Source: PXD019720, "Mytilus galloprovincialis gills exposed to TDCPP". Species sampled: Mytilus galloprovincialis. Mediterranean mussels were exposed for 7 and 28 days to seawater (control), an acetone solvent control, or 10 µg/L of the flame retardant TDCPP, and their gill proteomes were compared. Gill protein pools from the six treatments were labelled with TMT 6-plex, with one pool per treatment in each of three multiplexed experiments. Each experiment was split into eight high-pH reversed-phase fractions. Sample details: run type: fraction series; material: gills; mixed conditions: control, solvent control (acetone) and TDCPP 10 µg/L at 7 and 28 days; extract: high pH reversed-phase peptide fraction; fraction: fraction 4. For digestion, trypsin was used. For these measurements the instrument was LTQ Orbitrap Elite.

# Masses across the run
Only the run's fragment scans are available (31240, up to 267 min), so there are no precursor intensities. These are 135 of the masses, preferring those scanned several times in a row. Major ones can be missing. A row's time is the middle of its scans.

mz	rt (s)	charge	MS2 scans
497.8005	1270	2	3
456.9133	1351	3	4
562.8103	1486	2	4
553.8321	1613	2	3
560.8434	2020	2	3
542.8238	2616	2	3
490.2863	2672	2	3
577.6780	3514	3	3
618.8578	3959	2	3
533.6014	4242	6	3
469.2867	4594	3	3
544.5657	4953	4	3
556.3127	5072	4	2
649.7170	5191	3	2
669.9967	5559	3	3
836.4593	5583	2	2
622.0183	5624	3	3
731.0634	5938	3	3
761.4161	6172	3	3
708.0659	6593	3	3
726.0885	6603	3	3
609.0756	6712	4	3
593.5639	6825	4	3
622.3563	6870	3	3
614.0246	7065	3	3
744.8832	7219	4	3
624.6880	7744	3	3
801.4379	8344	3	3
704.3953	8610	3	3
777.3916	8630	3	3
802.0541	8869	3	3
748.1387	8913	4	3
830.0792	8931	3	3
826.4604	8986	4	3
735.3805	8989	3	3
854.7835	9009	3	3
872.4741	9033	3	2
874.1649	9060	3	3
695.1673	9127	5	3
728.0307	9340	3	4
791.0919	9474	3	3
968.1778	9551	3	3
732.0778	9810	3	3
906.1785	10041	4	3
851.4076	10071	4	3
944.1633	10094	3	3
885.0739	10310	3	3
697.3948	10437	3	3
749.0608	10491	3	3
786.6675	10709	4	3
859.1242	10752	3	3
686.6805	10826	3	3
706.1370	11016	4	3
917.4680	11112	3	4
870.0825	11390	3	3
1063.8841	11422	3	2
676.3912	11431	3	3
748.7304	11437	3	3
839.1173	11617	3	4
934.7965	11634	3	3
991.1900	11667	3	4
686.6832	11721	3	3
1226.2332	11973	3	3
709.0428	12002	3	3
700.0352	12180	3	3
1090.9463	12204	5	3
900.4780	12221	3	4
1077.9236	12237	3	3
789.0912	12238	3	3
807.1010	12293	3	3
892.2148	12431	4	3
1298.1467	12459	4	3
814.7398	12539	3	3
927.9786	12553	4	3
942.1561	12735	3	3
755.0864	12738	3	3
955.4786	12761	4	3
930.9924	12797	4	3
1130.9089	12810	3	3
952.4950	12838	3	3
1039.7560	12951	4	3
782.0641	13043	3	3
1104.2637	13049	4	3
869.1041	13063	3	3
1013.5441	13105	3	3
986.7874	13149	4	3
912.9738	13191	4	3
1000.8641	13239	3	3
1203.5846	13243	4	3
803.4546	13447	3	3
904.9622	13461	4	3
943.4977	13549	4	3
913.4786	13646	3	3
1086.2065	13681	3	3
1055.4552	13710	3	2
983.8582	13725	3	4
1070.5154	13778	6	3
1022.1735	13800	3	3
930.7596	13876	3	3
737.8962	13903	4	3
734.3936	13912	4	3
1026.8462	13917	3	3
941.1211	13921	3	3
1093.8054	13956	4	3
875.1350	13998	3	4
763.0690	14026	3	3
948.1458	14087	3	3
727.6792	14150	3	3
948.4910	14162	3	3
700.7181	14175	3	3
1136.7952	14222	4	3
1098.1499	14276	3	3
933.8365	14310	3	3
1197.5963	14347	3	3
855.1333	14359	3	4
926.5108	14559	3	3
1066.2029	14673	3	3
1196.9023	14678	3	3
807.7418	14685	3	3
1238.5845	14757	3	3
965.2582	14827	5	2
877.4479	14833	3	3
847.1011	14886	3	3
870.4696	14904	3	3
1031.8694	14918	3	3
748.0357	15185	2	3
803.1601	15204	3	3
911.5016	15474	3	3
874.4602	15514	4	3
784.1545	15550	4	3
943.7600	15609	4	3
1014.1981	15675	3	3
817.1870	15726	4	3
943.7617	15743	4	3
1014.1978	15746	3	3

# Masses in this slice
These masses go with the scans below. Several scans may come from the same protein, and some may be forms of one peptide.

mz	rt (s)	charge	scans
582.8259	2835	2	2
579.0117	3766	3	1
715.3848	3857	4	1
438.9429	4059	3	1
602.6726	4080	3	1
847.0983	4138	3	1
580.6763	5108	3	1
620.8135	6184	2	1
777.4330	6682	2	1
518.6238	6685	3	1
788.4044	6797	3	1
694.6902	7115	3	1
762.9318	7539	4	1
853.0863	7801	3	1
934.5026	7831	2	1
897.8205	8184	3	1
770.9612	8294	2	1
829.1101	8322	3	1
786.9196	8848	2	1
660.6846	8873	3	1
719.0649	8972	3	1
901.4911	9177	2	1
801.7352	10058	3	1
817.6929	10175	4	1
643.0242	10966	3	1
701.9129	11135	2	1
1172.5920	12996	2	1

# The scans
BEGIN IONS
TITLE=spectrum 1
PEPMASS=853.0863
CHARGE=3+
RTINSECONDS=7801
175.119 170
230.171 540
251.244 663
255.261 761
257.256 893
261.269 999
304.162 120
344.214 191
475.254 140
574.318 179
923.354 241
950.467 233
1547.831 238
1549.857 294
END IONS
Shortlist:
- (tmt)-NMVNFDLVK(tmt)DC(cam)SNEEER, 90%
Protein: Plastin-3 (MGAL_10B016256, A0A8B6C763)
What each peak is: 175.119 = y1, 304.162 = y2, 923.354 = y7, 344.214 = b1, 475.254 = b2, 574.318 = b3, 950.467 = b6, 230.171 = tag ion

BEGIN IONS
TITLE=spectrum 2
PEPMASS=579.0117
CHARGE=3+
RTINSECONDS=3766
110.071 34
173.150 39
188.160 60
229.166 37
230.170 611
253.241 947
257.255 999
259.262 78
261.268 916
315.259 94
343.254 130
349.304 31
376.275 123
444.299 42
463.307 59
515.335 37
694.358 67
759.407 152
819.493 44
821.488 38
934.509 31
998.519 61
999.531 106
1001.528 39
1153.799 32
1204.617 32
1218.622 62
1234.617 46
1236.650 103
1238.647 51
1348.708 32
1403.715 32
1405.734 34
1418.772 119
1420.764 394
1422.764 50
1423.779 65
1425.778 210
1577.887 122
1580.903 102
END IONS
Shortlist:
- (tmt)-ITAEDNEK(tmt)K(tmt), 90%
Protein: Tropomyosin (MGAL_10B038529, A0A8B6F8B1)
What each peak is: 376.275 = y1, 343.254 = b1, 444.299 = b2, 515.335 = b3, 759.407 = b5, 315.259 = a1, 230.170 = tag ion

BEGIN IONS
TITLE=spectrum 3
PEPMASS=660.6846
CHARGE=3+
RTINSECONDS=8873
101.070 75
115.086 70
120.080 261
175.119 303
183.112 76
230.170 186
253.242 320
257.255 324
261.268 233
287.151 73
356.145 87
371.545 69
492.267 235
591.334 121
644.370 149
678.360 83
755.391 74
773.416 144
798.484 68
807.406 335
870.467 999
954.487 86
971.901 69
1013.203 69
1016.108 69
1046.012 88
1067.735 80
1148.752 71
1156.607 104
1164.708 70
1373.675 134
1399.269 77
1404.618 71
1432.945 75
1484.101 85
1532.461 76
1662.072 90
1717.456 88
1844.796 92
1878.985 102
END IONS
Shortlist:
- (tmt)-FDVSEFRPEEIQVR, 99%
Protein: SHSP domain-containing protein (MGAL_10B075222, A0A8B6DTY9)
What each peak is: 175.119 = y1, 644.370 = y5, 773.416 = y6, 870.467 = y7, 492.267 = b2, 591.334 = b3, 678.360 = b4, 807.406 = b5, 954.487 = b6, 1156.607 = y9-NH3, 356.145 = int(PEE), 101.070 = immonium Q, 120.080 = immonium F, 230.170 = tag ion

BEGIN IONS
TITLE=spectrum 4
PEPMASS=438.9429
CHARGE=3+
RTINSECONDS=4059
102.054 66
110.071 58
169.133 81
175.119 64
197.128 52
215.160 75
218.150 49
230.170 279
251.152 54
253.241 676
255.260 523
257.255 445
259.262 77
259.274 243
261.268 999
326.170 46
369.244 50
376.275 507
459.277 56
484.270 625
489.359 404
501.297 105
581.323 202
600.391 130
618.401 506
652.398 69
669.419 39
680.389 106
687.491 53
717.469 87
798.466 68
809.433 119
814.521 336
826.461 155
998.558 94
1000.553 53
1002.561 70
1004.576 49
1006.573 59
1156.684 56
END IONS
Shortlist:
- (tmt)-RDPVELK(tmt), 99%
Protein: VWFA domain-containing protein (MGAL_10B003084, A0A8B6ELM7)
What each peak is: 376.275 = y1, 489.359 = y2, 618.401 = y3, 717.469 = y4, 814.521 = y5, 501.297 = b2, 251.152 = b2^2, 826.461 = b5, 600.391 = y3-H2O, 484.270 = b2-NH3, 581.323 = b3-NH3, 680.389 = b4-NH3, 809.433 = b5-NH3, 798.466 = a5, 169.133 = int(PV-CO), 197.128 = int(PV), 326.170 = int(PVE), 102.054 = immonium E, 230.170 = tag ion

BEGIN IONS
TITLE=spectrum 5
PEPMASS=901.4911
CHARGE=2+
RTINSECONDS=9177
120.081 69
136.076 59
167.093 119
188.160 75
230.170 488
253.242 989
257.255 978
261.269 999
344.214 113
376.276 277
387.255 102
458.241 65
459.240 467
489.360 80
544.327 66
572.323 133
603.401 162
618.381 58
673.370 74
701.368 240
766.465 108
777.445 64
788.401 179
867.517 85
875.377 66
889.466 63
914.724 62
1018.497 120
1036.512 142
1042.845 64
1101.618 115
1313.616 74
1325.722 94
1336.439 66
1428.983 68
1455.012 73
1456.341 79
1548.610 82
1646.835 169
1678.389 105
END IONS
Shortlist:
- (tmt)-NDLESFTYNLK(tmt), 99%
Protein: Endoplasmic reticulum chaperone BIP (MGAL_10B043700, A0A8B6DZ82)
What each peak is: 376.276 = y1, 489.360 = y2, 603.401 = y3, 766.465 = y4, 867.517 = y5, 1101.618 = y7, 344.214 = b1, 459.240 = b2, 572.323 = b3, 701.368 = b4, 788.401 = b5, 1036.512 = b7, 1313.616 = b9, 1325.722 = y9-H2O, 1018.497 = b7-H2O, 544.327 = a3, 673.370 = a4, 120.081 = immonium F, 136.076 = immonium Y, 230.170 = tag ion

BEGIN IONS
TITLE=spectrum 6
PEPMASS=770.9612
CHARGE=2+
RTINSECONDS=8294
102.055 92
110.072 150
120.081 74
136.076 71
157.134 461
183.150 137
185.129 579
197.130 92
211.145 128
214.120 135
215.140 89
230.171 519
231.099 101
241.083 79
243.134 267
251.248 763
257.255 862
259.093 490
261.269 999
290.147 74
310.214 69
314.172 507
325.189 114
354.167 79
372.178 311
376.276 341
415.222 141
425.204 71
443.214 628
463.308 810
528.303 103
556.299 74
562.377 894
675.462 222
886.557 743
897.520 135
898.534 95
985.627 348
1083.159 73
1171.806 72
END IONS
Shortlist:
- ALEEIVNPIVSK(tmt), 99%
Protein: Endoplasmic reticulum chaperone BIP (MGAL_10B043700, A0A8B6DZ82)
What each peak is: 376.276 = y1, 463.308 = y2, 562.377 = y3, 675.462 = y4, 886.557 = y6, 985.627 = y7, 185.129 = b2, 314.172 = b3, 443.214 = b4, 556.299 = b5, 425.204 = b4-H2O, 157.134 = a2, 415.222 = a4, 528.303 = a5, 183.150 = int(PI-CO), 211.145 = int(PI), 214.120 = int(VN), 215.140 = int(LE-CO), 231.099 = int(EE-CO), 241.083 = int(EE-H2O), 243.134 = int(LE), 259.093 = int(EE), 310.214 = int(PIV), 325.189 = int(NPI), 354.167 = int(LEE-H2O), 372.178 = int(LEE), 102.055 = immonium E, 230.171 = tag ion

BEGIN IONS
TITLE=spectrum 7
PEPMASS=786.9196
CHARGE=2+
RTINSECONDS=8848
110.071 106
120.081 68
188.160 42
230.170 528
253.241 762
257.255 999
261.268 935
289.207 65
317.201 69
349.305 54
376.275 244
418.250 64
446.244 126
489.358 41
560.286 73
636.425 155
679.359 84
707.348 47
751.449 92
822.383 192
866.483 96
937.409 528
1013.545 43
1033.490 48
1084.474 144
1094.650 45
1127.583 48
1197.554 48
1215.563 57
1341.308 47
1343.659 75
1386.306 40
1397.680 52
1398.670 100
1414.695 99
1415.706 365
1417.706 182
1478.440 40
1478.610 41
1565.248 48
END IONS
Shortlist:
- (tmt)-SENFDDFLK(tmt), 99%
Protein: Cellular retinoic acid-binding protein 2 (MGAL_10B058514, A0A8B6GYX2)
What each peak is: 376.275 = y1, 489.358 = y2, 636.425 = y3, 751.449 = y4, 866.483 = y5, 1013.545 = y6, 1127.583 = y7, 317.201 = b1, 446.244 = b2, 560.286 = b3, 707.348 = b4, 822.383 = b5, 937.409 = b6, 1084.474 = b7, 1197.554 = b8, 289.207 = a1, 418.250 = a2, 679.359 = a4, 120.081 = immonium F, 230.170 = tag ion

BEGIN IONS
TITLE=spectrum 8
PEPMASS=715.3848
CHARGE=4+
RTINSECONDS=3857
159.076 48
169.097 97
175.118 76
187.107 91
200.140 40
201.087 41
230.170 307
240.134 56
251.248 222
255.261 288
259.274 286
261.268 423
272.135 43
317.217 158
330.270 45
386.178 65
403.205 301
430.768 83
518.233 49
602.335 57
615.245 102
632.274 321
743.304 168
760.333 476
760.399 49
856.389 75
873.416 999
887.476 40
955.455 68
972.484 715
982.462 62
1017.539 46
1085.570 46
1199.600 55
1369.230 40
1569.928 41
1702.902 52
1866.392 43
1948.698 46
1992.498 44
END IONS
Shortlist:
- VSAEDK(tmt)GTGNK(tmt)NNIVIQNDNNR, 99%
Protein: Endoplasmic reticulum chaperone BIP (MGAL_10B043700, A0A8B6DZ82)
What each peak is: 175.118 = y1, 403.205 = y3, 518.233 = y4, 632.274 = y5, 760.333 = y6, 873.416 = y7, 972.484 = y8, 1085.570 = y9, 1199.600 = y10, 187.107 = b2, 1017.539 = b8, 887.476 = b13^2, 272.135 = y2-NH3, 386.178 = y3-NH3, 615.245 = y5-NH3, 743.304 = y6-NH3, 856.389 = y7-NH3, 955.455 = y8-NH3, 169.097 = b2-H2O, 240.134 = b3-H2O, 159.076 = int(SA), 201.087 = int(AE), 602.335 = int(EDK(tmt)), 230.170 = tag ion

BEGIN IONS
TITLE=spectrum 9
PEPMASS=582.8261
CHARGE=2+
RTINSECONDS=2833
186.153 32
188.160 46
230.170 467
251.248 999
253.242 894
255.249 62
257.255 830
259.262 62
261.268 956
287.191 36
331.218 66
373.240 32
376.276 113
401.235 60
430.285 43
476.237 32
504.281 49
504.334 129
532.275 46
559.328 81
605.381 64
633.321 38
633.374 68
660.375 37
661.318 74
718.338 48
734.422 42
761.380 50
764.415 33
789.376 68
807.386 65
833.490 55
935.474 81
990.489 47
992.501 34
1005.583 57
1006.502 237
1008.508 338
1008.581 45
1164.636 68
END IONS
Shortlist:
- (tmt)-GNMEGAK(tmt), 90%
Protein: Charged multivesicular body protein 1 (MGAL_10B053576, A0A8B6DN04)
What each peak is: 376.276 = y1, 504.334 = y3, 633.374 = y4, 764.415 = y5, 287.191 = b1, 401.235 = b2, 532.275 = b3, 661.318 = b4, 718.338 = b5, 789.376 = b6, 430.285 = y2-NH3, 373.240 = a2, 504.281 = a3, 633.321 = a4, 761.380 = a6, 230.170 = tag ion

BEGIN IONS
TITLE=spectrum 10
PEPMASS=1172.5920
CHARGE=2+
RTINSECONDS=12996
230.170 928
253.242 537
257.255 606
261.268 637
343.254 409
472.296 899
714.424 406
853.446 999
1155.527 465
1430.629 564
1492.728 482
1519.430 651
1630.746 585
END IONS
Shortlist:
- (tmt)-IEIESLFEGEDFSETLTR, 90%
Protein: Endoplasmic reticulum chaperone BIP (MGAL_10B043700, A0A8B6DZ82)
What each peak is: 853.446 = y7, 1430.629 = y12, 1630.746 = y14, 343.254 = b1, 472.296 = b2, 714.424 = b4, 230.170 = tag ion

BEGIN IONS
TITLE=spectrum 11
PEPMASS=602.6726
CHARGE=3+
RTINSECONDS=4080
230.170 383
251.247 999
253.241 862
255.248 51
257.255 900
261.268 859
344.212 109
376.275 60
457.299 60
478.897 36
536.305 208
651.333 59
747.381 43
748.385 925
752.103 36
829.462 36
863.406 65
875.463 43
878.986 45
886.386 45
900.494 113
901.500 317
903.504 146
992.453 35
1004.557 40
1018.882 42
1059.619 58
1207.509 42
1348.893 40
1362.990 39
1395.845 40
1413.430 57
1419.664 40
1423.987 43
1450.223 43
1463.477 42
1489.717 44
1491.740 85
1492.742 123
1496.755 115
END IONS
Shortlist:
- (tmt)-NLK(tmt)EDPDC(cam)K(tmt), 99%
Protein: Plastin-3 (MGAL_10B016256, A0A8B6C763)
What each peak is: 376.275 = y1, 536.305 = y2, 651.333 = y3, 748.385 = y4, 863.406 = y5, 992.453 = y6, 344.212 = b1, 457.299 = b2, 903.504 = precursor^2, 230.170 = tag ion

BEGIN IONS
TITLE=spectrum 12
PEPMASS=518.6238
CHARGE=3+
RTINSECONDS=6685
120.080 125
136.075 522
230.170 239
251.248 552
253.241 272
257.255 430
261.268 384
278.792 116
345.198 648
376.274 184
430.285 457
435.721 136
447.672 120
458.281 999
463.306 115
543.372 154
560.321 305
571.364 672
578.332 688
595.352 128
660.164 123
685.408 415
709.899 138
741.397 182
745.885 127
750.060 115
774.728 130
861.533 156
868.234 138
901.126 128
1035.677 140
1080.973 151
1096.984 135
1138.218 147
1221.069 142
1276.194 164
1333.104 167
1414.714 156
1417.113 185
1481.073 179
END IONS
Shortlist:
- (tmt)-DLINQYDSK(tmt), 99%
Protein: Plastin-3 (MGAL_10B016256, A0A8B6C763)
What each peak is: 376.274 = y1, 463.306 = y2, 578.332 = y3, 741.397 = y4, 345.198 = b1, 458.281 = b2, 571.364 = b3, 685.408 = b4, 560.321 = y3-H2O, 430.285 = a2, 543.372 = a3, 136.075 = immonium Y, 230.170 = tag ion

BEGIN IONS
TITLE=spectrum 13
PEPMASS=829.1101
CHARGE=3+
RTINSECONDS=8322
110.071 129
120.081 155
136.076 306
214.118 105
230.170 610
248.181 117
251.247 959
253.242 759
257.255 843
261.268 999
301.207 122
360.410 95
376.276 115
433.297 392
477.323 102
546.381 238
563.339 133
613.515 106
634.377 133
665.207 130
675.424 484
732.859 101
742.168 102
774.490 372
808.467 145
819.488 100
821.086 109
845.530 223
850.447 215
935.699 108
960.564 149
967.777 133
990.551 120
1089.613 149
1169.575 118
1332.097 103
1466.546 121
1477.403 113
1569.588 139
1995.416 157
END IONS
Shortlist:
- VNFEK(tmt)LENC(cam)NYAVELGK(tmt), 99%
Protein: Plastin-3 (MGAL_10B016256, A0A8B6C763)
What each peak is: 376.276 = y1, 433.297 = y2, 546.381 = y3, 675.424 = y4, 774.490 = y5, 845.530 = y6, 214.118 = b2, 960.564 = b6, 1089.613 = b7, 634.377 = int(FEK(tmt)), 120.081 = immonium F, 136.076 = immonium Y, 230.170 = tag ion

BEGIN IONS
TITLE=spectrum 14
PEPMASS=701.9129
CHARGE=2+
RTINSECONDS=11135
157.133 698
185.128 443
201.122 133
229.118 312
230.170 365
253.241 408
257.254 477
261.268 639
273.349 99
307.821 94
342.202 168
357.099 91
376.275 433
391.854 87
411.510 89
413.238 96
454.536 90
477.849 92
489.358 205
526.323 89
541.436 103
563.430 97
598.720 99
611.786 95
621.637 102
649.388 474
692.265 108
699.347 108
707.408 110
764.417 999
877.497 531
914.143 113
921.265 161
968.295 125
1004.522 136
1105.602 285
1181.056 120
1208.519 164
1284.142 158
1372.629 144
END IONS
Shortlist:
- AILDLIDC(cam)IK(tmt), 99%
Protein: Plastin-3 (MGAL_10B016256, A0A8B6C763)
What each peak is: 376.275 = y1, 489.358 = y2, 649.388 = y3, 764.417 = y4, 877.497 = y5, 1105.602 = y7, 185.128 = b2, 413.238 = b4, 526.323 = b5, 157.133 = a2, 201.122 = int(LD-CO), 229.118 = int(LD), 342.202 = int(ILD), 230.170 = tag ion

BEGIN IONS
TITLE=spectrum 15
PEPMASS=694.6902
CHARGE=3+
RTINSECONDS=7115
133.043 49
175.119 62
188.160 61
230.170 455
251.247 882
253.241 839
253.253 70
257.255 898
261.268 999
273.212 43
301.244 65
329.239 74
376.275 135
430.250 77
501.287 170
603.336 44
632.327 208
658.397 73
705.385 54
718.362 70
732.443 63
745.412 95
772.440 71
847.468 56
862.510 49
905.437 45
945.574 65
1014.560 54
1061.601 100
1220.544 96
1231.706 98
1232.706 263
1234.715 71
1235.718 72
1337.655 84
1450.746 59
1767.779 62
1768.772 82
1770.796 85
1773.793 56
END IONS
Shortlist:
- (tmt)-AEAMLC(cam)EADK(tmt)IGC(cam)R, 90%
Protein: Plastin-3 (MGAL_10B016256, A0A8B6C763)
What each peak is: 175.119 = y1, 862.510 = y5, 1337.655 = y9, 1450.746 = y10, 430.250 = b2, 501.287 = b3, 632.327 = b4, 745.412 = b5, 905.437 = b6, 1220.544 = b9, 273.212 = a1, 133.043 = immonium C(cam), 230.170 = tag ion

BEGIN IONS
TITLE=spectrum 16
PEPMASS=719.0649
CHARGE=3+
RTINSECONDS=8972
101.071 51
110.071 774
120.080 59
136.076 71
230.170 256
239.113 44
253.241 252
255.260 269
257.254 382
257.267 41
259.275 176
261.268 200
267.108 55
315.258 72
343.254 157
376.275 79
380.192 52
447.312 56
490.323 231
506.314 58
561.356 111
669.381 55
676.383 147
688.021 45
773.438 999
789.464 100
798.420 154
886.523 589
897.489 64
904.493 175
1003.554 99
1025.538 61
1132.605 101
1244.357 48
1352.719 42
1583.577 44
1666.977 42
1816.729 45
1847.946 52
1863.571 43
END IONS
Shortlist:
- (tmt)-IFPADLHEVDIDNAK(tmt), 99%
Protein: Band 7 domain-containing protein (MGAL_10B070312, A0A8B6CV33)
What each peak is: 376.275 = y1, 447.312 = y2, 561.356 = y3, 676.383 = y4, 789.464 = y5, 904.493 = y6, 1003.554 = y7, 1132.605 = y8, 343.254 = b1, 490.323 = b2, 773.438 = b5, 886.523 = b6, 315.258 = a1, 239.113 = int(HE-CO), 267.108 = int(HE), 380.192 = int(LHE), 110.071 = immonium H, 120.080 = immonium F, 230.170 = tag ion

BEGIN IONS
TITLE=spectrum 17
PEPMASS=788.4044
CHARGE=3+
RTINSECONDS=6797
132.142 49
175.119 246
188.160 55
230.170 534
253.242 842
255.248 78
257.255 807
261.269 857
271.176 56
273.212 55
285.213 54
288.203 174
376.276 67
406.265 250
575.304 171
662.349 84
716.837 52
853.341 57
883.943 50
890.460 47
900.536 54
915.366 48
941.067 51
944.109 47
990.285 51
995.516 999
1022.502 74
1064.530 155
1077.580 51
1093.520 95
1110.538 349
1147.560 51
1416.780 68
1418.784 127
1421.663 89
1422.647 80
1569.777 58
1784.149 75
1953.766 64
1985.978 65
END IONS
Shortlist:
- (tmt)-M(ox)FDK(tmt)EQN(deam)GYISSAELR, 80%
Protein: Sulfhydryl light chain (MGAL_10B060016, A0A8B6FY03), if the peptide is right
What each peak is: 175.119 = y1, 288.203 = y2, 662.349 = y6, 995.516 = y9, 1110.538 = y10, 271.176 = y2-NH3, 1093.520 = y10-NH3, 575.304 = b3-CH4SO, 230.170 = tag ion

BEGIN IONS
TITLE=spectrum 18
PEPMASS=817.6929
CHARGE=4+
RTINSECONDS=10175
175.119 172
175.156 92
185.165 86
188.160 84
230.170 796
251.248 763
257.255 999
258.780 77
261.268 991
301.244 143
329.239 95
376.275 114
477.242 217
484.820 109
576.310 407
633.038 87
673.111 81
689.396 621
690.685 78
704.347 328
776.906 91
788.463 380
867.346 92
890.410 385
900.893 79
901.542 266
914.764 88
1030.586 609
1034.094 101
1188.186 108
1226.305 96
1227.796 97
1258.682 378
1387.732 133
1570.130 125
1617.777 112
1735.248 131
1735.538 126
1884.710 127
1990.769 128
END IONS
Shortlist:
- (tmt)-VMEDADM(ox)K(tmt)K(tmt)EEIDEIVLVGGSTR, 99%
Protein: Endoplasmic reticulum chaperone BIP (MGAL_10B043700, A0A8B6DZ82)
What each peak is: 175.119 = y1, 477.242 = y5, 576.310 = y6, 689.396 = y7, 788.463 = y8, 901.542 = y9, 1030.586 = y10, 1258.682 = y12, 1387.732 = y13, 329.239 = b1, 704.347 = b4, 890.410 = b6, 301.244 = a1, 230.170 = tag ion

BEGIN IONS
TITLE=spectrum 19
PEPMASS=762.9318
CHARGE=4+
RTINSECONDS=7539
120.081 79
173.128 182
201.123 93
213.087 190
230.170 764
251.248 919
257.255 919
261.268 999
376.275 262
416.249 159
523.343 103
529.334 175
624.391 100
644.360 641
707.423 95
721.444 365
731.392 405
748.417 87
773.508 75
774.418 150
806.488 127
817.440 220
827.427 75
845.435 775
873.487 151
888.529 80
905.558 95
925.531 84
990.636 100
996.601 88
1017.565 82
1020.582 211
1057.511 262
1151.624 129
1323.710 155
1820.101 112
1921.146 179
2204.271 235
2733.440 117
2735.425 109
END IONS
Shortlist:
- (tmt)-WLDSNPDATTEELK(tmt)EQK(tmt)K(tmt), 99%
Protein: Endoplasmic reticulum chaperone BIP (MGAL_10B043700, A0A8B6DZ82)
What each peak is: 376.275 = y1, 990.636 = y4, 1820.101 = y9, 1921.146 = y10, 996.601 = y11^2, 2204.271 = y13, 416.249 = b1, 529.334 = b2, 644.360 = b3, 731.392 = b4, 845.435 = b5, 1057.511 = b7, 827.427 = b5-H2O, 817.440 = a5, 230.170 = tag ion

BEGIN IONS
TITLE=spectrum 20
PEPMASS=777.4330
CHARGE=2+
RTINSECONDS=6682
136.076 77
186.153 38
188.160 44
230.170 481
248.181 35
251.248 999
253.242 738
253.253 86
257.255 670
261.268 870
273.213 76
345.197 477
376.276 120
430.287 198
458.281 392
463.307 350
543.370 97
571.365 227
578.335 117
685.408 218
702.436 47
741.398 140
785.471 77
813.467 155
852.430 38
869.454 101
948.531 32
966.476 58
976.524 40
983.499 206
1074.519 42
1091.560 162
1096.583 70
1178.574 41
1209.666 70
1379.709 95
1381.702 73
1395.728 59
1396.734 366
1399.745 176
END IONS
The same neutral mass as scan 12, at another charge and at about the same time. The peaks in common include that scan's b1, b2, b3, b4, y1, y2, y3 and y4.
Shortlist:
- (tmt)-DLINQYDSK(tmt), 99%
Protein: Plastin-3 (MGAL_10B016256, A0A8B6C763)
What each peak is: 376.276 = y1, 463.307 = y2, 578.335 = y3, 741.398 = y4, 869.454 = y5, 983.499 = y6, 1096.583 = y7, 1209.666 = y8, 345.197 = b1, 458.281 = b2, 571.365 = b3, 685.408 = b4, 813.467 = b5, 976.524 = b6, 1091.560 = b7, 852.430 = y5-NH3, 966.476 = y6-NH3, 430.287 = a2, 543.370 = a3, 785.471 = a5, 948.531 = a6, 136.076 = immonium Y, 230.170 = tag ion

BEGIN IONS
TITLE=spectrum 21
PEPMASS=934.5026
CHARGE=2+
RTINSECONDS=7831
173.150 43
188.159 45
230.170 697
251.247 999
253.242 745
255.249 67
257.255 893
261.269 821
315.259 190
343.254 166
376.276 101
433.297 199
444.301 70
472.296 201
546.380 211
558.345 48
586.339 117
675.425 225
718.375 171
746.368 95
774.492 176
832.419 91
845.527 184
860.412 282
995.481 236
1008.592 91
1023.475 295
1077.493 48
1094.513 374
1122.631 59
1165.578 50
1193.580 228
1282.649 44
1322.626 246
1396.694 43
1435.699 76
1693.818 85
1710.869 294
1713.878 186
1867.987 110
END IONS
Compared with scan 13, this peptide measures about 617.32 Da lighter. Recurring here: scan 13's y1, y2, y3, y4, y5 and y6. Moved by the same mass: scan 13's b6 to 343.254 (b1 here), b7 to 472.296 (b2 here).
Shortlist:
- (tmt)-LENC(cam)NYAVELGK(tmt), 99%
Protein: Plastin-3 (MGAL_10B016256, A0A8B6C763)
What each peak is: 376.276 = y1, 433.297 = y2, 546.380 = y3, 675.425 = y4, 774.492 = y5, 845.527 = y6, 1008.592 = y7, 1122.631 = y8, 343.254 = b1, 472.296 = b2, 586.339 = b3, 746.368 = b4, 860.412 = b5, 1023.475 = b6, 1094.513 = b7, 1193.580 = b8, 1322.626 = b9, 1435.699 = b10, 1077.493 = b7-NH3, 315.259 = a1, 444.301 = a2, 558.345 = a3, 718.375 = a4, 832.419 = a5, 995.481 = a6, 1165.578 = a8, 1867.987 = precursor, 230.170 = tag ion

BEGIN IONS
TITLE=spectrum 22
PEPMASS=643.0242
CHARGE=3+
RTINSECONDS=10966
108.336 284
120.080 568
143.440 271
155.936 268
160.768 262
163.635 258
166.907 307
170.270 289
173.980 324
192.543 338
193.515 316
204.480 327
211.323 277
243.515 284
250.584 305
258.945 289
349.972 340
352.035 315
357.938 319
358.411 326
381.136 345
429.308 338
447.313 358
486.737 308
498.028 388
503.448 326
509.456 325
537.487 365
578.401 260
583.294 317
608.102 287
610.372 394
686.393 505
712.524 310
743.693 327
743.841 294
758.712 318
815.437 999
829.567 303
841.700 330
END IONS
Shortlist:
- (tmt)-LDIDEFQNLYAK(tmt), 90%
Protein: Plastin-3 (MGAL_10B016256, A0A8B6C763)
What each peak is: 447.313 = y2, 610.372 = y3, 686.393 = b4, 815.437 = b5, 120.080 = immonium F

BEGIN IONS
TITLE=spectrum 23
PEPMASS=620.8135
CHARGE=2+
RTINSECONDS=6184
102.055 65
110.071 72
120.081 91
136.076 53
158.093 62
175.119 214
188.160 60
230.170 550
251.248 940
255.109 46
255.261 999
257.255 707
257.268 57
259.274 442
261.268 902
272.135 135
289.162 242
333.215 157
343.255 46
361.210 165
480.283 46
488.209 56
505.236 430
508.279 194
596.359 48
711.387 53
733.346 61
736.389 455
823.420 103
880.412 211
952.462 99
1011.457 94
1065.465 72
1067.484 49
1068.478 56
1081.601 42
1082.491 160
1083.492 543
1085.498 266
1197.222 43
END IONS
Shortlist:
- (tmt)-MFLDSENR, 99%
Protein: Mitochondria-eating protein (MGAL_10B062351, A0A8B6E8G2)
What each peak is: 175.119 = y1, 289.162 = y2, 505.236 = y4, 733.346 = y6, 880.412 = y7, 361.210 = b1, 508.279 = b2, 736.389 = b4, 823.420 = b5, 952.462 = b6, 158.093 = y1-NH3, 272.135 = y2-NH3, 488.209 = y4-NH3, 333.215 = a1, 480.283 = a2, 102.055 = immonium E, 120.081 = immonium F, 230.170 = tag ion

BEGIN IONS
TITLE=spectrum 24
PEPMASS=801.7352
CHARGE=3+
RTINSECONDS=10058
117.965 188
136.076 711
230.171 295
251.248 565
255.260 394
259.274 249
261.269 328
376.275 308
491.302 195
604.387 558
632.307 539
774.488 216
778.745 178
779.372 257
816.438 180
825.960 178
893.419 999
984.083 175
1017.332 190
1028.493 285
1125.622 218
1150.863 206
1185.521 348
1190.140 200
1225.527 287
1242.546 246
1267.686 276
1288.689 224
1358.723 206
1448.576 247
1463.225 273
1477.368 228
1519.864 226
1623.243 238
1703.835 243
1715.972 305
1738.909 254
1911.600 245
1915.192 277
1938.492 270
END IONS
Shortlist:
- (tmt)-EGTDFNYEGC(cam)INAVIDK(tmt), 99%
Protein: Uncharacterized protein (MGAL_10B077028, A0A8B6EEE8)
What each peak is: 376.275 = y1, 491.302 = y2, 604.387 = y3, 774.488 = y5, 632.307 = b4, 779.372 = b5, 893.419 = b6, 1185.521 = b8, 1242.546 = b9, 1225.527 = b9-NH3, 136.076 = immonium Y, 230.171 = tag ion

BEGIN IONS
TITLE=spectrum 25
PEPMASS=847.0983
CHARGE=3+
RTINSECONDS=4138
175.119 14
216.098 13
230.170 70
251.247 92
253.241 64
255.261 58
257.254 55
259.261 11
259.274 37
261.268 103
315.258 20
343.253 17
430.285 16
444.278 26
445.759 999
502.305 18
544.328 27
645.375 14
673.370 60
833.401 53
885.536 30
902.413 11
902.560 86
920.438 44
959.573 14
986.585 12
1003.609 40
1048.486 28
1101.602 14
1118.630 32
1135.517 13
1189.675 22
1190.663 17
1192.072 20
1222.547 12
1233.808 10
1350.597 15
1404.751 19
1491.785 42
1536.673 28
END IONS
Shortlist:
- (tmt)-LSNEC(cam)SQSSQADTPSVSK(tmt)R, 99%
Protein: Ribose-phosphate pyrophosphokinase (MGAL_10B001490, A0A8B6F652)
What each peak is: 175.119 = y1, 902.560 = y6, 1003.609 = y7, 502.305 = y7^2, 1118.630 = y8, 1189.675 = y9, 1404.751 = y11, 1491.785 = y12, 343.253 = b1, 430.285 = b2, 544.328 = b3, 673.370 = b4, 833.401 = b5, 920.438 = b6, 1048.486 = b7, 1135.517 = b8, 1222.547 = b9, 1350.597 = b10, 1536.673 = b12, 885.536 = y6-NH3, 986.585 = y7-NH3, 1101.602 = y8-NH3, 902.413 = b6-H2O, 315.258 = a1, 645.375 = a4, 230.170 = tag ion

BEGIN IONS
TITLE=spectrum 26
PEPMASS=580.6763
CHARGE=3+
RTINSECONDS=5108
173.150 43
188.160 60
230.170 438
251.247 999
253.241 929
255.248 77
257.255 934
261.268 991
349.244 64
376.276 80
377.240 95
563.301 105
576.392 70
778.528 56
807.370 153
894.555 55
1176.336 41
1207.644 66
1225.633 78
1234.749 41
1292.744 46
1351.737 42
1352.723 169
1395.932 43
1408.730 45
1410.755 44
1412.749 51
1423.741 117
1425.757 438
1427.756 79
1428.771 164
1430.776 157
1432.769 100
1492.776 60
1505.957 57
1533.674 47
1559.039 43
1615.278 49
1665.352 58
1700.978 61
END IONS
Shortlist:
- (tmt)-FADEDK(tmt)TVK(tmt), 90%
Protein: Endoplasmic reticulum chaperone BIP (MGAL_10B043700, A0A8B6DZ82)
What each peak is: 376.276 = y1, 576.392 = y3, 1292.744 = y7, 377.240 = b1, 563.301 = b3, 807.370 = b5, 349.244 = a1, 230.170 = tag ion

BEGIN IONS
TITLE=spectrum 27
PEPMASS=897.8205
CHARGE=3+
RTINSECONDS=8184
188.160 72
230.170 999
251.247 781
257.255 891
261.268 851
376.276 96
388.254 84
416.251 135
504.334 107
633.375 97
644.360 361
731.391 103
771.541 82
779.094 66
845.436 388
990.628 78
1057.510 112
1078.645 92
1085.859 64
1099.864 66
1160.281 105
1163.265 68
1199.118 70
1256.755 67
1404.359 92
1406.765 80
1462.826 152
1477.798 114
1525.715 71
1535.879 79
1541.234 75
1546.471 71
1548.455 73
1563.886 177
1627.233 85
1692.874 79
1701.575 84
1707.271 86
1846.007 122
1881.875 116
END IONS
Against scan 19, the neutral mass is about 357.26 Da lighter. Recurring here: scan 19's b1, b3, b4, b5, b7 and y1. Shifted by that mass: scan 19's y4 to 633.375 (y3 here), y9 to 1462.826 (y8 here), y10 to 1563.886 (y9 here).
Shortlist:
- (tmt)-WLDSNPDATTEELK(tmt)EQK(tmt), 99%
Protein: Endoplasmic reticulum chaperone BIP (MGAL_10B043700, A0A8B6DZ82)
What each peak is: 376.276 = y1, 504.334 = y2, 633.375 = y3, 990.628 = y4, 1462.826 = y8, 1563.886 = y9, 416.251 = b1, 644.360 = b3, 731.391 = b4, 845.436 = b5, 1057.510 = b7, 388.254 = a1, 230.170 = tag ion

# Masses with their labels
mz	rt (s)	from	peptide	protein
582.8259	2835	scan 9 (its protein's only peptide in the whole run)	(tmt)-GNMEGAK(tmt)	Charged multivesicular body protein 1 (A0A8B6DN04) (rests on one peptide)
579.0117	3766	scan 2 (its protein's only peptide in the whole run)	(tmt)-ITAEDNEK(tmt)K(tmt)	Tropomyosin (A0A8B6F8B1) (rests on one peptide)
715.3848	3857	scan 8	VSAEDK(tmt)GTGNK(tmt)NNIVIQNDNNR	Endoplasmic reticulum chaperone BIP (A0A8B6DZ82)
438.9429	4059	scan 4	(tmt)-RDPVELK(tmt)	VWFA domain-containing protein (A0A8B6ELM7)
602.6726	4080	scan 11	(tmt)-NLK(tmt)EDPDC(cam)K(tmt)	Plastin-3 (A0A8B6C763)
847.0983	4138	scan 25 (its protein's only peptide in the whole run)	(tmt)-LSNEC(cam)SQSSQADTPSVSK(tmt)R	Ribose-phosphate pyrophosphokinase (A0A8B6F652) (rests on one peptide)
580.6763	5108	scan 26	(tmt)-FADEDK(tmt)TVK(tmt)	Endoplasmic reticulum chaperone BIP (A0A8B6DZ82)
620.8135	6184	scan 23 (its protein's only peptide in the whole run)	(tmt)-MFLDSENR	Mitochondria-eating protein (A0A8B6E8G2) (rests on one peptide)
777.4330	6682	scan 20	(tmt)-DLINQYDSK(tmt)	Plastin-3 (A0A8B6C763)
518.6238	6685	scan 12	(tmt)-DLINQYDSK(tmt)	Plastin-3 (A0A8B6C763)
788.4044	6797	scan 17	(tmt)-M(ox)FDK(tmt)EQN(deam)GYISSAELR (uncertain)	Sulfhydryl light chain (A0A8B6FY03), if the peptide is right
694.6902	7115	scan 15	(tmt)-AEAMLC(cam)EADK(tmt)IGC(cam)R	Plastin-3 (A0A8B6C763)
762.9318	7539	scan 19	(tmt)-WLDSNPDATTEELK(tmt)EQK(tmt)K(tmt)	Endoplasmic reticulum chaperone BIP (A0A8B6DZ82)
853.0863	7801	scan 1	(tmt)-NMVNFDLVK(tmt)DC(cam)SNEEER	Plastin-3 (A0A8B6C763)
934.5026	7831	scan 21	(tmt)-LENC(cam)NYAVELGK(tmt)	Plastin-3 (A0A8B6C763)
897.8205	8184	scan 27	(tmt)-WLDSNPDATTEELK(tmt)EQK(tmt)	Endoplasmic reticulum chaperone BIP (A0A8B6DZ82)
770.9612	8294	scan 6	ALEEIVNPIVSK(tmt)	Endoplasmic reticulum chaperone BIP (A0A8B6DZ82)
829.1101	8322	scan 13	VNFEK(tmt)LENC(cam)NYAVELGK(tmt)	Plastin-3 (A0A8B6C763)
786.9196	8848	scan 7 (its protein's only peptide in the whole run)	(tmt)-SENFDDFLK(tmt)	Cellular retinoic acid-binding protein 2 (A0A8B6GYX2) (rests on one peptide)
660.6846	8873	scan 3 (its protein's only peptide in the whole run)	(tmt)-FDVSEFRPEEIQVR	SHSP domain-containing protein (A0A8B6DTY9) (rests on one peptide)
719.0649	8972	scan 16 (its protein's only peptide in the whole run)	(tmt)-IFPADLHEVDIDNAK(tmt)	Band 7 domain-containing protein (A0A8B6CV33) (rests on one peptide)
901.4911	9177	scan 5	(tmt)-NDLESFTYNLK(tmt)	Endoplasmic reticulum chaperone BIP (A0A8B6DZ82)
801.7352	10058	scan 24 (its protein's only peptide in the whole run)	(tmt)-EGTDFNYEGC(cam)INAVIDK(tmt)	Uncharacterized protein (A0A8B6EEE8) (rests on one peptide)
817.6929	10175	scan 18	(tmt)-VMEDADM(ox)K(tmt)K(tmt)EEIDEIVLVGGSTR	Endoplasmic reticulum chaperone BIP (A0A8B6DZ82)
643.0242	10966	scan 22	(tmt)-LDIDEFQNLYAK(tmt)	Plastin-3 (A0A8B6C763)
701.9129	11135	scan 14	AILDLIDC(cam)IK(tmt)	Plastin-3 (A0A8B6C763)
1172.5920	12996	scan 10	(tmt)-IEIESLFEGEDFSETLTR	Endoplasmic reticulum chaperone BIP (A0A8B6DZ82)

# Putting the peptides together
- Scans 1, 11, 12, 13, 14, 15, 20, 21 and 22: 8 peptides of Plastin-3 (MGAL_10B016256, A0A8B6C763). These scans cover residues 54-62, 68-79, 133-141, 329-342, 444-460, 543-552 and 554-570 of its 623 residues.
- Scans 5, 6, 8, 10, 18, 19, 26 and 27: 8 peptides of Endoplasmic reticulum chaperone BIP (MGAL_10B043700, A0A8B6DZ82). These scans cover residues 357-374, 395-417, 561-582, 598-606, 613-623 and 654-683 of its 712 residues.